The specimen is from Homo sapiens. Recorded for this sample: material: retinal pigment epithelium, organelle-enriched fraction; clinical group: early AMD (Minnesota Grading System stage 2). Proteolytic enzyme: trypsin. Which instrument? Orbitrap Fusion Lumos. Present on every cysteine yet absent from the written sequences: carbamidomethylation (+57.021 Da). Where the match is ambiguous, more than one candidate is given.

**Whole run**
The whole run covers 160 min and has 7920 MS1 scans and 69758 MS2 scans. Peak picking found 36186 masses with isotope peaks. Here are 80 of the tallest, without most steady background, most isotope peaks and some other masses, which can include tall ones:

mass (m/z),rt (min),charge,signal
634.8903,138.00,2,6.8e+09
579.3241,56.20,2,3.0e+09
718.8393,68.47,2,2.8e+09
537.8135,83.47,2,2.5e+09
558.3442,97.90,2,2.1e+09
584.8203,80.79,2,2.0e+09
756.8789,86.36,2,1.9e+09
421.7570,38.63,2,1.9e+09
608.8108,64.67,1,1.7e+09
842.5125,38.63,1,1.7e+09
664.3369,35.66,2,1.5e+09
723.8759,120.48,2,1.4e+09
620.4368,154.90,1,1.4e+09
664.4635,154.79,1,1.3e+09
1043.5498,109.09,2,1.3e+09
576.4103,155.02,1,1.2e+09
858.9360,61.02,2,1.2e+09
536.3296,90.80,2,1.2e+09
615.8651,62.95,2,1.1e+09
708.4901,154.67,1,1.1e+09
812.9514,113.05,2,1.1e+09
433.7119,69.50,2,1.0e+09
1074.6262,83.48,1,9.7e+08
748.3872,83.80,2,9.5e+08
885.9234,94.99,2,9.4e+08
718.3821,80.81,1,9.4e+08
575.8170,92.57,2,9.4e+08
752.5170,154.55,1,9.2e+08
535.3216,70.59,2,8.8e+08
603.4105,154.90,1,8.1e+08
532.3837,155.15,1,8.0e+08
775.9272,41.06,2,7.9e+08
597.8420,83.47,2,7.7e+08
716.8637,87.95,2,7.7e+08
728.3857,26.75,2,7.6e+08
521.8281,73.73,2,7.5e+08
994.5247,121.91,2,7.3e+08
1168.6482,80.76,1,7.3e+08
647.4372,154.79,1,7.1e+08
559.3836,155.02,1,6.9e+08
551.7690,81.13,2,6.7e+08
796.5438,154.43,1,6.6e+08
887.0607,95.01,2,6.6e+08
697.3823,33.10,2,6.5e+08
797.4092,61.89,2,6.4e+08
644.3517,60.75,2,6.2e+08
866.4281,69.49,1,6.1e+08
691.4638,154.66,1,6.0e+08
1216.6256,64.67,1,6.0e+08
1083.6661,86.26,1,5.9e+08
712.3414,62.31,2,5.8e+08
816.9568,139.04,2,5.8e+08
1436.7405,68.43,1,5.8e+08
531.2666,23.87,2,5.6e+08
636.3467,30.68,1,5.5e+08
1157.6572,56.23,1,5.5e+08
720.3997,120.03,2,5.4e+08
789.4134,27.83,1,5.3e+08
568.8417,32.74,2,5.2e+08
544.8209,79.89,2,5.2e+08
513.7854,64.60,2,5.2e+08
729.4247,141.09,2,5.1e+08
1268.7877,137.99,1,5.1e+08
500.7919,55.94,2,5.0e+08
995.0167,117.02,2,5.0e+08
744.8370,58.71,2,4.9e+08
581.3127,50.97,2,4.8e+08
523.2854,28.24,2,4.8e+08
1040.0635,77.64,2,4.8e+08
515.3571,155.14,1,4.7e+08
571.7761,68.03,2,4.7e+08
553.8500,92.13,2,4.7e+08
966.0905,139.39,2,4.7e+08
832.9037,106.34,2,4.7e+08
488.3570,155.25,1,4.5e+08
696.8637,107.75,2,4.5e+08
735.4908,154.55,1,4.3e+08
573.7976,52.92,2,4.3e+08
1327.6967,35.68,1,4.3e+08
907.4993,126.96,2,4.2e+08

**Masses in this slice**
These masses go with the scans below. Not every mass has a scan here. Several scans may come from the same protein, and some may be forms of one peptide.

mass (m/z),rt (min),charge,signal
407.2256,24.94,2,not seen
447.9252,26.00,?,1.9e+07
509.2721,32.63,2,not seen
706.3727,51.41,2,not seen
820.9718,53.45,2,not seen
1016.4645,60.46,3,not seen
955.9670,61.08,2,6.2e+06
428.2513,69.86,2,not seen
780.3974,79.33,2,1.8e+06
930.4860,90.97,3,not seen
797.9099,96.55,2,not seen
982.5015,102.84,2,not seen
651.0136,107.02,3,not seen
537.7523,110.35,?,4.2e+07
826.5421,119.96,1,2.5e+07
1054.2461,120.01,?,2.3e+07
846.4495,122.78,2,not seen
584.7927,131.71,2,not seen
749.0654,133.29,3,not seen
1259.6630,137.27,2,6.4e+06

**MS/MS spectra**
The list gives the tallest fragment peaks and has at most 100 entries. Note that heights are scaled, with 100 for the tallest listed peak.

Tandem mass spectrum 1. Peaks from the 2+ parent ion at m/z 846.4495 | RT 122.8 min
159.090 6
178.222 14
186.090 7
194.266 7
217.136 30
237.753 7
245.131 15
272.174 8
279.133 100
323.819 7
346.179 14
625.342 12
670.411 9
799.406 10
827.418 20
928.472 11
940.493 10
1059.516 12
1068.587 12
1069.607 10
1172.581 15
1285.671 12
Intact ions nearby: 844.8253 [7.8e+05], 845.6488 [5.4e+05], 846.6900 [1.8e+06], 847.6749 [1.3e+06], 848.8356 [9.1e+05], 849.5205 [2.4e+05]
Matched peaks: [(217.136, "a2"), (245.131, "b2"), (279.133, "y2"), (346.179, "b3"), (625.342, "y10(2+)"), (1172.581, "b10"), (1285.671, "b11")]
Possible peptides:
1. MLTPAFHFNILKPY, 0.99
Protein: Cytochrome P450 4F11 (CYP4F11, Q9HBI6) (or a close relative)

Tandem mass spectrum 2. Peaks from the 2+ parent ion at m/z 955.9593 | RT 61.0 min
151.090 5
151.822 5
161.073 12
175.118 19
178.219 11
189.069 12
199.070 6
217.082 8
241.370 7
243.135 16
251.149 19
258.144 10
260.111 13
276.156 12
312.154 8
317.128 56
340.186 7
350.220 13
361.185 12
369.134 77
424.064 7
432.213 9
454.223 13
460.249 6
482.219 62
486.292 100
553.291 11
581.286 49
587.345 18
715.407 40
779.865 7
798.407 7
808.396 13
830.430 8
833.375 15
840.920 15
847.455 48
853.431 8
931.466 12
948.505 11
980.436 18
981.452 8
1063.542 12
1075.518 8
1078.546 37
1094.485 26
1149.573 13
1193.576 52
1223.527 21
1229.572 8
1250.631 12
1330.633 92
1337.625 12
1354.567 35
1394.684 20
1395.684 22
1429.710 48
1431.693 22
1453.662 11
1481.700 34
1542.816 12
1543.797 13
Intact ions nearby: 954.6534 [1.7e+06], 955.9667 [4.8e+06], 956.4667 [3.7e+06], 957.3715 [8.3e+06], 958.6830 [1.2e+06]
Matched peaks: [(175.118, "y1"), (199.070, "int TD-18"), (217.082, "int TD"), (251.149, "int HL"), (350.220, "int HLV"), (369.134, "b3"), (432.213, "y3"), (454.223, "a4"), (482.219, "b4"), (553.291, "a5"), (581.286, "b5"), (715.407, "y6"), (830.430, "y7"), (833.375, "b7"), (980.436, "b8"), (1078.546, "y9"), (1193.576, "y10"), (1330.633, "y11"), (1429.710, "y12")]
Possible peptides:
1. ACHLVHDFTDAVIQER, 0.99
Protein: Cytochrome P450 4F11 (CYP4F11, Q9HBI6)

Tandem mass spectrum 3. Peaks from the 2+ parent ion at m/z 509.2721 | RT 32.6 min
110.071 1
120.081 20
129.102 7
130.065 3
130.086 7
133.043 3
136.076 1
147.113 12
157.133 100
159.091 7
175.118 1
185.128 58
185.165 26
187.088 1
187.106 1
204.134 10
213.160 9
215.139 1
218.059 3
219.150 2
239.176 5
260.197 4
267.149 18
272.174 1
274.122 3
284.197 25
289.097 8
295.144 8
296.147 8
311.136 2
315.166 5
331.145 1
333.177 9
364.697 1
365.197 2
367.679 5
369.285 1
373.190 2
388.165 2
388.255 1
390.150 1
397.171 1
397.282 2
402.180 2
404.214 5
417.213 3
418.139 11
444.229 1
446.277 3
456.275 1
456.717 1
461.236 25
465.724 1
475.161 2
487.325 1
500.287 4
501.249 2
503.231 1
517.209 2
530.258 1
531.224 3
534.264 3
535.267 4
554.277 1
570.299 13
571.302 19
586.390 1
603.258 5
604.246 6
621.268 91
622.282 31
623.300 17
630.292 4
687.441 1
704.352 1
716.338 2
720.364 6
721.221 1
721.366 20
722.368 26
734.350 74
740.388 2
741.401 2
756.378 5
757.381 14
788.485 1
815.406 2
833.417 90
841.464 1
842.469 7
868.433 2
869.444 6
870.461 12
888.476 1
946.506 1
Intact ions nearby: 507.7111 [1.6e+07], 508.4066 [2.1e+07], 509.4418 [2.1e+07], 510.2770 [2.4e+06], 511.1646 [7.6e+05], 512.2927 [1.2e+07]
Matched peaks: [(129.102, "y1-18"), (130.086, "y1-17"), (133.043, "Imm-C(cam)"), (147.113, "y1"), (157.133, "a2"), (185.128, "b2"), (185.165, "int IV-28"), (187.106, "y2-17"), (204.134, "y2"), (213.160, "int IV"), (218.059, "int CG"), (274.122, "int IC"), (284.197, "b3"), (289.097, "int CGA"), (311.136, "y6(2+)"), (315.166, "y3-18"), (331.145, "int ICG"), (333.177, "y3"), (367.679, "y7(2+)"), (369.285, "a4"), (373.190, "int VIC"), (397.282, "b4"), (402.180, "int ICGA"), (404.214, "y4"), (417.213, "y8(2+)"), (418.139, "int CGAE"), (461.236, "y5"), (603.258, "y6-18"), (604.246, "y6-17"), (621.268, "y6"), (716.338, "y7-18"), (734.350, "y7"), (815.406, "y8-18"), (833.417, "y8"), (946.506, "y9")]
Possible peptides:
1. AIVICGAEGK, 0.99
Protein: Peroxisomal bifunctional enzyme (EHHADH, Q08426)
Probably co-isolated: QTTTVVAGIK (2+, m/z 509.30): y2 260.197, y4 388.255, y5 487.325, y6 586.390, y7 687.441, y8 788.485

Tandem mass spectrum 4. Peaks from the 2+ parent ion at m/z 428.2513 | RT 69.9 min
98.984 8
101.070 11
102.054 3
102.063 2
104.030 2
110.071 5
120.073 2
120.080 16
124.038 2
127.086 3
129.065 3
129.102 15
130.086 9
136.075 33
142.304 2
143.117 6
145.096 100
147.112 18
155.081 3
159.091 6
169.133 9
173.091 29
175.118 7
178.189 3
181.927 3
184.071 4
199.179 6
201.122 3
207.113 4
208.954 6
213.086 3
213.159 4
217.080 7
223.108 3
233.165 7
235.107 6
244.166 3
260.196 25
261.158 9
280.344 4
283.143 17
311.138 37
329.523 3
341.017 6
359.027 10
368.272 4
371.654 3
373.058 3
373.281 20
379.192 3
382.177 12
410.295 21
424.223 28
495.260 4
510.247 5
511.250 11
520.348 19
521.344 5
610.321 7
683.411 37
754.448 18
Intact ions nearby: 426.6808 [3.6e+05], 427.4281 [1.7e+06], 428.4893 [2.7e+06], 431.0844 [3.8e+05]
Matched peaks: [(120.080, "Imm-F"), (129.102, "y1-18"), (130.086, "y1-17"), (136.075, "Imm-Y"), (145.096, "a2"), (147.112, "y1"), (155.081, "b2-18"), (173.091, "b2"), (207.113, "int AY-28"), (233.165, "int FL-28"), (235.107, "int AY"), (260.196, "y2"), (261.158, "int FL"), (283.143, "int YF-28"), (311.138, "int YF"), (373.281, "y3"), (382.177, "int AYF"), (424.223, "int YFL"), (495.260, "int AYFL"), (520.348, "y4"), (683.411, "y5"), (754.448, "y6")]
Possible peptides:
1. TAYFLLK, 0.99
Protein: Solute carrier family 66 member 2 (SLC66A2, Q8N2U9)

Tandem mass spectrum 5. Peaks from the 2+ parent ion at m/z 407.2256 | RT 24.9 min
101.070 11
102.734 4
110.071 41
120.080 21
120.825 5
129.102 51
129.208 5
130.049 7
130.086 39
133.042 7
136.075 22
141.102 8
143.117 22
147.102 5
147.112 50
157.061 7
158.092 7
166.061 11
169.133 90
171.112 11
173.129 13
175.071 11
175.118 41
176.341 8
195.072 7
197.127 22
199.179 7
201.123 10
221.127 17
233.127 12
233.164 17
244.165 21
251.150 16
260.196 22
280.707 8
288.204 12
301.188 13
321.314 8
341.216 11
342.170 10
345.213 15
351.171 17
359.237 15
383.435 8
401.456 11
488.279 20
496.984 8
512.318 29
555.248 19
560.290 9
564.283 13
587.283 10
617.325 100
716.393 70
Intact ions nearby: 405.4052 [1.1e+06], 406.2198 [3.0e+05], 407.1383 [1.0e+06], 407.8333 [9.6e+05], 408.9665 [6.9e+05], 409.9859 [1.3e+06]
Matched peaks: [(158.092, "y1-17"), (169.133, "a2"), (175.118, "y1"), (197.127, "b2"), (288.204, "y2"), (359.237, "y3"), (488.279, "y4"), (617.325, "y5"), (716.393, "y6")]
Possible peptides:
1. PVEEAIR, 0.99
Protein: Peroxisomal bifunctional enzyme (EHHADH, Q08426)

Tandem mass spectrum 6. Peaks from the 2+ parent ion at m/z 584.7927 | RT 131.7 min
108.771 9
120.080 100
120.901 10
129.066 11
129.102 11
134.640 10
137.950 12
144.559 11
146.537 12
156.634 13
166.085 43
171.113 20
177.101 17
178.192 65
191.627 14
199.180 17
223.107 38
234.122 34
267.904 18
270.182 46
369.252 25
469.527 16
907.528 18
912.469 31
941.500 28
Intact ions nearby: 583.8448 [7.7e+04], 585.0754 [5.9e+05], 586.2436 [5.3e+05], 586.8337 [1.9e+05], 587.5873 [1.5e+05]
Matched peaks: [(120.080, "Imm-F"), (166.085, "y1"), (171.113, "b2"), (223.107, "y2"), (270.182, "b3"), (369.252, "b4")]
Possible peptides:
1. IGVVVGNCFGF, 0.99
Protein: Peroxisomal bifunctional enzyme (EHHADH, Q08426)

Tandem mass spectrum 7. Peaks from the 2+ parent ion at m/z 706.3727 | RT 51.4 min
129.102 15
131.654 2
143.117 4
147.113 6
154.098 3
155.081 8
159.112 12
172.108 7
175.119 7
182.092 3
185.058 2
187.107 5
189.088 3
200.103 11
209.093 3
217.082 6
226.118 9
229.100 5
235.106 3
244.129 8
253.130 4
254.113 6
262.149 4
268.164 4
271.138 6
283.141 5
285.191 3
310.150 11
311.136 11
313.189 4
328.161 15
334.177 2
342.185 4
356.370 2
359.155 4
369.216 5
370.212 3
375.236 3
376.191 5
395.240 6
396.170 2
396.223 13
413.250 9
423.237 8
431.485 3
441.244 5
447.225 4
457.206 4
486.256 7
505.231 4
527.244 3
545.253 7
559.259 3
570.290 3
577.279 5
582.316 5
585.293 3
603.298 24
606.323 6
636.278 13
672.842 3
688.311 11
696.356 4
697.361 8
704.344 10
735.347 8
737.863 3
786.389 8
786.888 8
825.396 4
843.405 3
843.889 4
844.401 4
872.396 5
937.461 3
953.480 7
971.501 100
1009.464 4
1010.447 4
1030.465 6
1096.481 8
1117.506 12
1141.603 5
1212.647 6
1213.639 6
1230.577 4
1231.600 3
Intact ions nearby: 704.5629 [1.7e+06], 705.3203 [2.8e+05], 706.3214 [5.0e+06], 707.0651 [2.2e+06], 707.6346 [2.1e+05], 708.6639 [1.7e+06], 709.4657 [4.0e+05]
Matched peaks: [(129.102, "y1-18"), (147.113, "y1"), (155.081, "int PG"), (172.108, "a2"), (182.092, "b2-18"), (200.103, "b2"), (253.130, "b3-18"), (254.113, "b3-17"), (268.164, "int GIP"), (271.138, "b3"), (310.150, "b4-18"), (311.136, "b4-17"), (328.161, "b4"), (369.216, "int PGIT"), (413.250, "a5"), (423.237, "b5-18"), (441.244, "b5"), (486.256, "y9(2+)"), (603.298, "y5"), (697.361, "precursor-18(2+)"), (704.344, "y6"), (971.501, "y9"), (1141.603, "y11"), (1212.647, "y12")]
Possible peptides:
1. QAAGIPGITPTEEK, 0.99
Protein: Cytochrome P450 20A1 (CYP20A1, Q6UW02)
Probably co-isolated: SVDKDPMLLSGTHVMEGSGR (3+, m/z 706.01): y1 175.119, b2 187.107, y4 376.191, b5 545.253, y6 636.278, y7 735.347, y8 872.396, y10 1030.465, y11 1117.506

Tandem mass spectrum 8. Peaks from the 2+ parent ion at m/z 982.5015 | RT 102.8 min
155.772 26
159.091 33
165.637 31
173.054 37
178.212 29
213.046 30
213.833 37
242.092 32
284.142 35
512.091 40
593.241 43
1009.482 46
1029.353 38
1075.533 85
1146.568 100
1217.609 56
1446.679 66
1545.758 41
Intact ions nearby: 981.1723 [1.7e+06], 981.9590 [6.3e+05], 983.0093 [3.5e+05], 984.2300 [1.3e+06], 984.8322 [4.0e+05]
Matched peaks: [(593.241, "y5"), (1075.533, "y10"), (1146.568, "y11"), (1217.609, "y12"), (1545.758, "y15")]
Possible peptides:
1. GTFLVTQAAAQALVSNGCR, 0.90
Protein: (3R)-3-hydroxyacyl-CoA dehydrogenase (HSD17B8, Q92506)

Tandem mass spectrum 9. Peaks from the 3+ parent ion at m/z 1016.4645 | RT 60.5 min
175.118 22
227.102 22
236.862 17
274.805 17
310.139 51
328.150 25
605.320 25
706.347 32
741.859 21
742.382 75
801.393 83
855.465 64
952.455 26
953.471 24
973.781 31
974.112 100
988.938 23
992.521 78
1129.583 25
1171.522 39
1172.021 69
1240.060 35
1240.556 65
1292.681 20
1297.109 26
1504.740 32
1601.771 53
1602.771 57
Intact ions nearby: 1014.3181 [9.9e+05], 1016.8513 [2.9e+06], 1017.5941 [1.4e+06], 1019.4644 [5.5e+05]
Matched peaks: [(175.118, "y1"), (227.102, "int PE"), (310.139, "int PPD"), (328.150, "int PET"), (605.320, "y5"), (706.347, "b7"), (742.382, "y6"), (801.393, "y13(2+)"), (855.465, "y7"), (973.781, "y24(3+)"), (974.112, "y24(3+) iso1"), (988.938, "y16(2+)"), (992.521, "y8"), (1129.583, "y9"), (1171.522, "y19(2+)"), (1172.021, "y19(2+) iso1"), (1240.060, "y20(2+)"), (1240.556, "y20(2+) iso1"), (1504.740, "y12"), (1601.771, "y13"), (1602.771, "y13 iso1")]
Possible peptides:
1. GAPETLHSMFSQCPPDYHHIHTEISR, 0.90
Protein: Endoplasmic reticulum transmembrane helix translocase (ATP13A1, Q9HD20)

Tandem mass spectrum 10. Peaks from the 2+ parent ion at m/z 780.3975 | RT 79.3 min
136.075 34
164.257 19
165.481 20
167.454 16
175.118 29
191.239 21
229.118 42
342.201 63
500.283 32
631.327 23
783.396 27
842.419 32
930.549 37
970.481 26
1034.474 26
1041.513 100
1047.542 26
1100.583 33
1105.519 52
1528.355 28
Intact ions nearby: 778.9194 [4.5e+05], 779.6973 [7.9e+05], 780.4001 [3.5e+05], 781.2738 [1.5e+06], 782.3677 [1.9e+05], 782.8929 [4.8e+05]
Matched peaks: [(175.118, "y1"), (229.118, "b2"), (342.201, "b3"), (500.283, "y4"), (631.327, "y5"), (842.419, "y7-64"), (970.481, "y8-64"), (1034.474, "y8"), (1041.513, "y9-64"), (1105.519, "y9")]
Possible peptides:
1. LDLIAQQM(ox)MPEVR, 0.95
Protein: V-type proton ATPase subunit E 1 (ATP6V1E1, P36543)

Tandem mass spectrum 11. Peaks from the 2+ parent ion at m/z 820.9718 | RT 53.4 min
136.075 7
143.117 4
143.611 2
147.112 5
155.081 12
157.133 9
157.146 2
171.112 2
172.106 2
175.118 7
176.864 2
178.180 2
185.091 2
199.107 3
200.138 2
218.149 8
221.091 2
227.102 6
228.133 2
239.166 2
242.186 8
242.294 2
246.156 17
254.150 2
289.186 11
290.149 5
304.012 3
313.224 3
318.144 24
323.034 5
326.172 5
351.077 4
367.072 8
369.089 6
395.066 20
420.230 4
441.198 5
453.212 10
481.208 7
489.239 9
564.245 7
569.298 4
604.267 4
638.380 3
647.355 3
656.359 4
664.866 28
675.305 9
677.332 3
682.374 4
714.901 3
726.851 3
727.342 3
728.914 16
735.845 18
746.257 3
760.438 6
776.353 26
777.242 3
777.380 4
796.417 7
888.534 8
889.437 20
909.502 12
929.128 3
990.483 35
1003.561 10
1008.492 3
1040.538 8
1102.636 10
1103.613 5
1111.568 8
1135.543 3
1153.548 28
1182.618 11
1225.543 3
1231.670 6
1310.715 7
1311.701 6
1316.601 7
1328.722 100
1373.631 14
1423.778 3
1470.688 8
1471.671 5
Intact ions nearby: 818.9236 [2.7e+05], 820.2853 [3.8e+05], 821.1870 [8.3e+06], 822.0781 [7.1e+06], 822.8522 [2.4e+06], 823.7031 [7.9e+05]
Matched peaks: [(147.112, "y1"), (157.133, "a2"), (200.138, "y2-18"), (218.149, "y2"), (289.186, "y3"), (313.224, "b3"), (326.172, "int PEV"), (420.230, "y4"), (441.198, "int PEVD"), (647.355, "y6"), (664.866, "y12(2+)"), (682.374, "int PEVDKL"), (728.914, "y13(2+)"), (760.438, "y7"), (888.534, "y8"), (1003.561, "y9"), (1102.636, "y10"), (1231.670, "y11"), (1310.715, "y12-18"), (1311.701, "y12-17"), (1328.722, "y12")]
Possible peptides:
1. ALKPEVDKLNIMAAK, 0.99
Protein: Catenin alpha-1 (CTNNA1, P35221)
Probably co-isolated: VAPGYYTLTADQDAR (2+, m/z 820.90): b2 171.112, y1 175.118, y2 246.156, y4 489.239, y5 604.267, y6 675.305, y7 776.353, y8 889.437, y9 990.483, y10 1153.548, y12 1373.631, y13 1470.688

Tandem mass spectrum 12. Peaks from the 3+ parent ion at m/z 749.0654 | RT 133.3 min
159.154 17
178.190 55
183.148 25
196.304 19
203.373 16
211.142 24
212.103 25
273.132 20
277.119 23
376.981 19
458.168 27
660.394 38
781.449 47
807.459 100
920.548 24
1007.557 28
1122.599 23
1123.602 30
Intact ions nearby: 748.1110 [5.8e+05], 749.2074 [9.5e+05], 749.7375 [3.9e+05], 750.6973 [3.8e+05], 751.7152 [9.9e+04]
Matched peaks: [(183.148, "int PI-28"), (211.142, "int PI"), (212.103, "int PN"), (458.168, "int PNMD"), (660.394, "y6"), (781.449, "b7"), (807.459, "y7"), (920.548, "y8"), (1007.557, "y9"), (1122.599, "y10"), (1123.602, "b10")]
Possible peptides:
1. NKPIQSLPNMDSIFSEALLK, 0.90
Protein: Peroxisomal bifunctional enzyme (EHHADH, Q08426)

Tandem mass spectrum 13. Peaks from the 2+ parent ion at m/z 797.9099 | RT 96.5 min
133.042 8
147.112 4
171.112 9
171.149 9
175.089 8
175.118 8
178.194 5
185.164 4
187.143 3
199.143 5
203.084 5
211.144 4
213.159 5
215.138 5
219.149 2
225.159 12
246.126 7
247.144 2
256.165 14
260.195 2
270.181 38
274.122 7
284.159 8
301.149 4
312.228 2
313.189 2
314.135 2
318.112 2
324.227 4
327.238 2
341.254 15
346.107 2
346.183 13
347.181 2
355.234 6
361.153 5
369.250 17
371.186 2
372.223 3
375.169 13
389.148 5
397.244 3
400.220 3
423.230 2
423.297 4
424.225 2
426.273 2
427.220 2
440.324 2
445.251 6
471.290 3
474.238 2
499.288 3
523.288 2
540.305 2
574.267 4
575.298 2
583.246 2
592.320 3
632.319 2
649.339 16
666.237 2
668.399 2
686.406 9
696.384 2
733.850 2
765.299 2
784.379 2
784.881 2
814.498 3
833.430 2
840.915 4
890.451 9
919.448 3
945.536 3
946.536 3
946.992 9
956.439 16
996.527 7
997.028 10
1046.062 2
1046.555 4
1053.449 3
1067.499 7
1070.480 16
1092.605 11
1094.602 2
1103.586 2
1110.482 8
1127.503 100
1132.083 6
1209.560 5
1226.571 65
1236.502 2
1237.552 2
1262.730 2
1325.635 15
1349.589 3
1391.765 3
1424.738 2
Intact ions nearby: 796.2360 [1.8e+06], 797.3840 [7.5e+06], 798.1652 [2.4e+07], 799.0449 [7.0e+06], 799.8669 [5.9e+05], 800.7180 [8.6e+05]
Compared with scan 6, the neutral mass is about 426.23 Da heavier. Recurring here: scan 6's b2, b3 and b4. Moved by the same mass: scan 6's y1 to 592.320 (y5 here), y2 to 649.339 (y6 here).
Matched peaks: [(133.042, "Imm-C(cam)"), (171.112, "b2"), (171.149, "int VV-28"), (175.118, "y1"), (199.143, "int VV"), (219.149, "int FV-28"), (247.144, "int FV"), (256.165, "int GVV"), (270.181, "b3"), (341.254, "a4"), (346.183, "y3"), (355.234, "int GVVV"), (369.250, "b4"), (445.251, "y4"), (575.298, "y5-17"), (592.320, "y5"), (632.319, "y6-17"), (649.339, "y6"), (956.439, "y8"), (1053.449, "y9-17"), (1070.480, "y9"), (1110.482, "y10-17"), (1127.503, "y10"), (1226.571, "y11"), (1325.635, "y12")]
Possible peptides:
1. IGVVVGNCFGFVGNR, 0.99
Protein: Peroxisomal bifunctional enzyme (EHHADH, Q08426)
Probably co-isolated: AMEGIFMKPSELLK (2+, m/z 797.42): y1 147.112, b2 203.084, y2 260.195, b4 389.148, y6 686.406, y7 814.498, y8 945.536, y9 1092.605, y12 1391.765

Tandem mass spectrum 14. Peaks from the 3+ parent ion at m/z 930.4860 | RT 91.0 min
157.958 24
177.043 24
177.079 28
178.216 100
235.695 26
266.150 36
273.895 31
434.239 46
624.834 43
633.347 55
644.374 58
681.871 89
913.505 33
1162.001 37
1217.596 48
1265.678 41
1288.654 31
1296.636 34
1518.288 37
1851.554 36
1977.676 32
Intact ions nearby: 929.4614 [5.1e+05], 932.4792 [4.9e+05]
Matched peaks: [(266.150, "int PPA"), (434.239, "int PPAPA"), (624.834, "y12-17(2+)"), (633.347, "y12(2+)"), (681.871, "y13(2+)"), (913.505, "y8"), (1217.596, "b12"), (1265.678, "y12"), (1296.636, "b13-18")]
Possible peptides:
1. EPPPAYEPPAPAPLPPPSAPSLQ(deam)PSRK, 0.30
2. EPPPAYEPPAPAPLPPPSAPSLQPSR(cit)K, 0.25
These differ only in where the modification sits.
Protein: Secretory carrier-associated membrane protein 3 (SCAMP3, O14828), if the peptide is right

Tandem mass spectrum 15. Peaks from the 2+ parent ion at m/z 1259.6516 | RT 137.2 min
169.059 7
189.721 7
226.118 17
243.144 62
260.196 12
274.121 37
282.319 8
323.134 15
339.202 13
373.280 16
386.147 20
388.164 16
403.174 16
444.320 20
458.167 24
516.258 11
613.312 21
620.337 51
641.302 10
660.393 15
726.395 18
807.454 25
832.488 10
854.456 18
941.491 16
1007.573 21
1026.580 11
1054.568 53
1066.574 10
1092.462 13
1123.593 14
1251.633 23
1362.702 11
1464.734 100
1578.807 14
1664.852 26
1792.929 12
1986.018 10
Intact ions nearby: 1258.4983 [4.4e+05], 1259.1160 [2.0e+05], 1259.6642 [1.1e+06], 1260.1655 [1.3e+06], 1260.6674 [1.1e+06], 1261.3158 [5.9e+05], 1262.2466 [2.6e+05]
Compared with scan 12, this peptide measures about 273.11 Da heavier. The peaks in common include scan 12's y6, y7 and y9. Shifted by that mass: that scan's b7 to 1054.568 (b9 here).
Matched peaks: [(243.144, "int NK"), (260.196, "y2"), (274.121, "b2"), (339.202, "int PIQ"), (373.280, "y3"), (388.164, "b3"), (403.174, "int CNK"), (444.320, "y4"), (458.167, "int PNMD"), (516.258, "b4"), (613.312, "b5"), (660.393, "y6"), (726.395, "b6"), (807.454, "y7"), (854.456, "b7"), (941.491, "b8"), (1007.573, "y9"), (1026.580, "a9"), (1054.568, "b9"), (1464.734, "y13"), (1664.852, "y15"), (1986.018, "y18-17")]
Possible peptides:
1. LCNKPIQSLPNMDSIFSEALLK, 0.99
Protein: Peroxisomal bifunctional enzyme (EHHADH, Q08426)

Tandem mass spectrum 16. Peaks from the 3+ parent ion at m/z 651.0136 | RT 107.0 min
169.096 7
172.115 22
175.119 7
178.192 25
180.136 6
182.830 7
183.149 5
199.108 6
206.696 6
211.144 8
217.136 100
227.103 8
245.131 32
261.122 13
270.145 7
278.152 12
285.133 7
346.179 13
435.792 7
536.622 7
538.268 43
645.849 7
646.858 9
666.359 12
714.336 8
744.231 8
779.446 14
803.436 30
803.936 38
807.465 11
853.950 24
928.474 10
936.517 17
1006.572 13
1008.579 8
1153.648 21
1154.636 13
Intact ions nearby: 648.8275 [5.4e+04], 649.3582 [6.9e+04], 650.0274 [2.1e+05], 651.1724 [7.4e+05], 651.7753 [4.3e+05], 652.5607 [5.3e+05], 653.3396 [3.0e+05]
Against scan 1, the neutral mass is about 259.13 Da heavier. Recurring here: that scan's b2 and b3. Moved by the same mass: that scan's y2 to 538.268 (y4 here).
Matched peaks: [(169.096, "int PA"), (199.108, "int TP"), (217.136, "a2"), (245.131, "b2"), (261.122, "y2-17"), (270.145, "int TPA"), (278.152, "y2"), (285.133, "int FH"), (346.179, "b3"), (538.268, "y4"), (645.849, "y10(2+)"), (666.359, "y5"), (714.336, "int PAFHFN"), (779.446, "y6"), (803.436, "y13(2+)"), (803.936, "y13(2+) iso1"), (853.950, "y14(2+)"), (1006.572, "y8"), (1153.648, "y9")]
Possible peptides:
1. MLTPAFHFNILKPYMK, 0.99
Protein: Cytochrome P450 4F11 (CYP4F11, Q9HBI6) (or a close relative)

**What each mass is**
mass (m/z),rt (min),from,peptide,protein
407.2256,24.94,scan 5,PVEEAIR,EHHADH
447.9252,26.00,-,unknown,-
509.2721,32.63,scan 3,AIVICGAEGK,EHHADH
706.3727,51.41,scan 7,QAAGIPGITPTEEK,CYP20A1
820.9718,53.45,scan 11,ALKPEVDKLNIMAAK,CTNNA1
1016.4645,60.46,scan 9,GAPETLHSMFSQCPPDYHHIHTEISR,ATP13A1
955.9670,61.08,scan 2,ACHLVHDFTDAVIQER,CYP4F11
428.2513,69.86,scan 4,TAYFLLK,SLC66A2
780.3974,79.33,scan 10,LDLIAQQM(ox)MPEVR,ATP6V1E1
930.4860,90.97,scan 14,EPPPAYEPPAPAPLPPPSAPSLQ(deam)PSRK (only a guess),"SCAMP3, if the peptide is right"
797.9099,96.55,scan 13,IGVVVGNCFGFVGNR,EHHADH
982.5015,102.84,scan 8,GTFLVTQAAAQALVSNGCR,HSD17B8
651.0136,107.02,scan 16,MLTPAFHFNILKPYMK,CYP4F11 (or a close relative)
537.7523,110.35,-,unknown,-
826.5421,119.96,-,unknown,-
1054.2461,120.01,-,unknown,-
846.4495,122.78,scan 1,MLTPAFHFNILKPY,CYP4F11 (or a close relative)
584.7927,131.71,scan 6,IGVVVGNCFGF,EHHADH
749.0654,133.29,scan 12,NKPIQSLPNMDSIFSEALLK,EHHADH
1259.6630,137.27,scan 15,LCNKPIQSLPNMDSIFSEALLK,EHHADH

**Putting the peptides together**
- Scans 1, 2 and 16: 3 peptides of Cytochrome P450 4F11 (CYP4F11, Q9HBI6). These scans cover residues 150-165 and 259-274 of its 524 residues. 2 of the peptides could also come from a close relative.
- Scans 3, 5, 6, 12, 13 and 15: 6 peptides of Peroxisomal bifunctional enzyme (EHHADH, Q08426). These scans cover residues 47-56, 177-183, 198-219 and 469-483 of its 723 residues.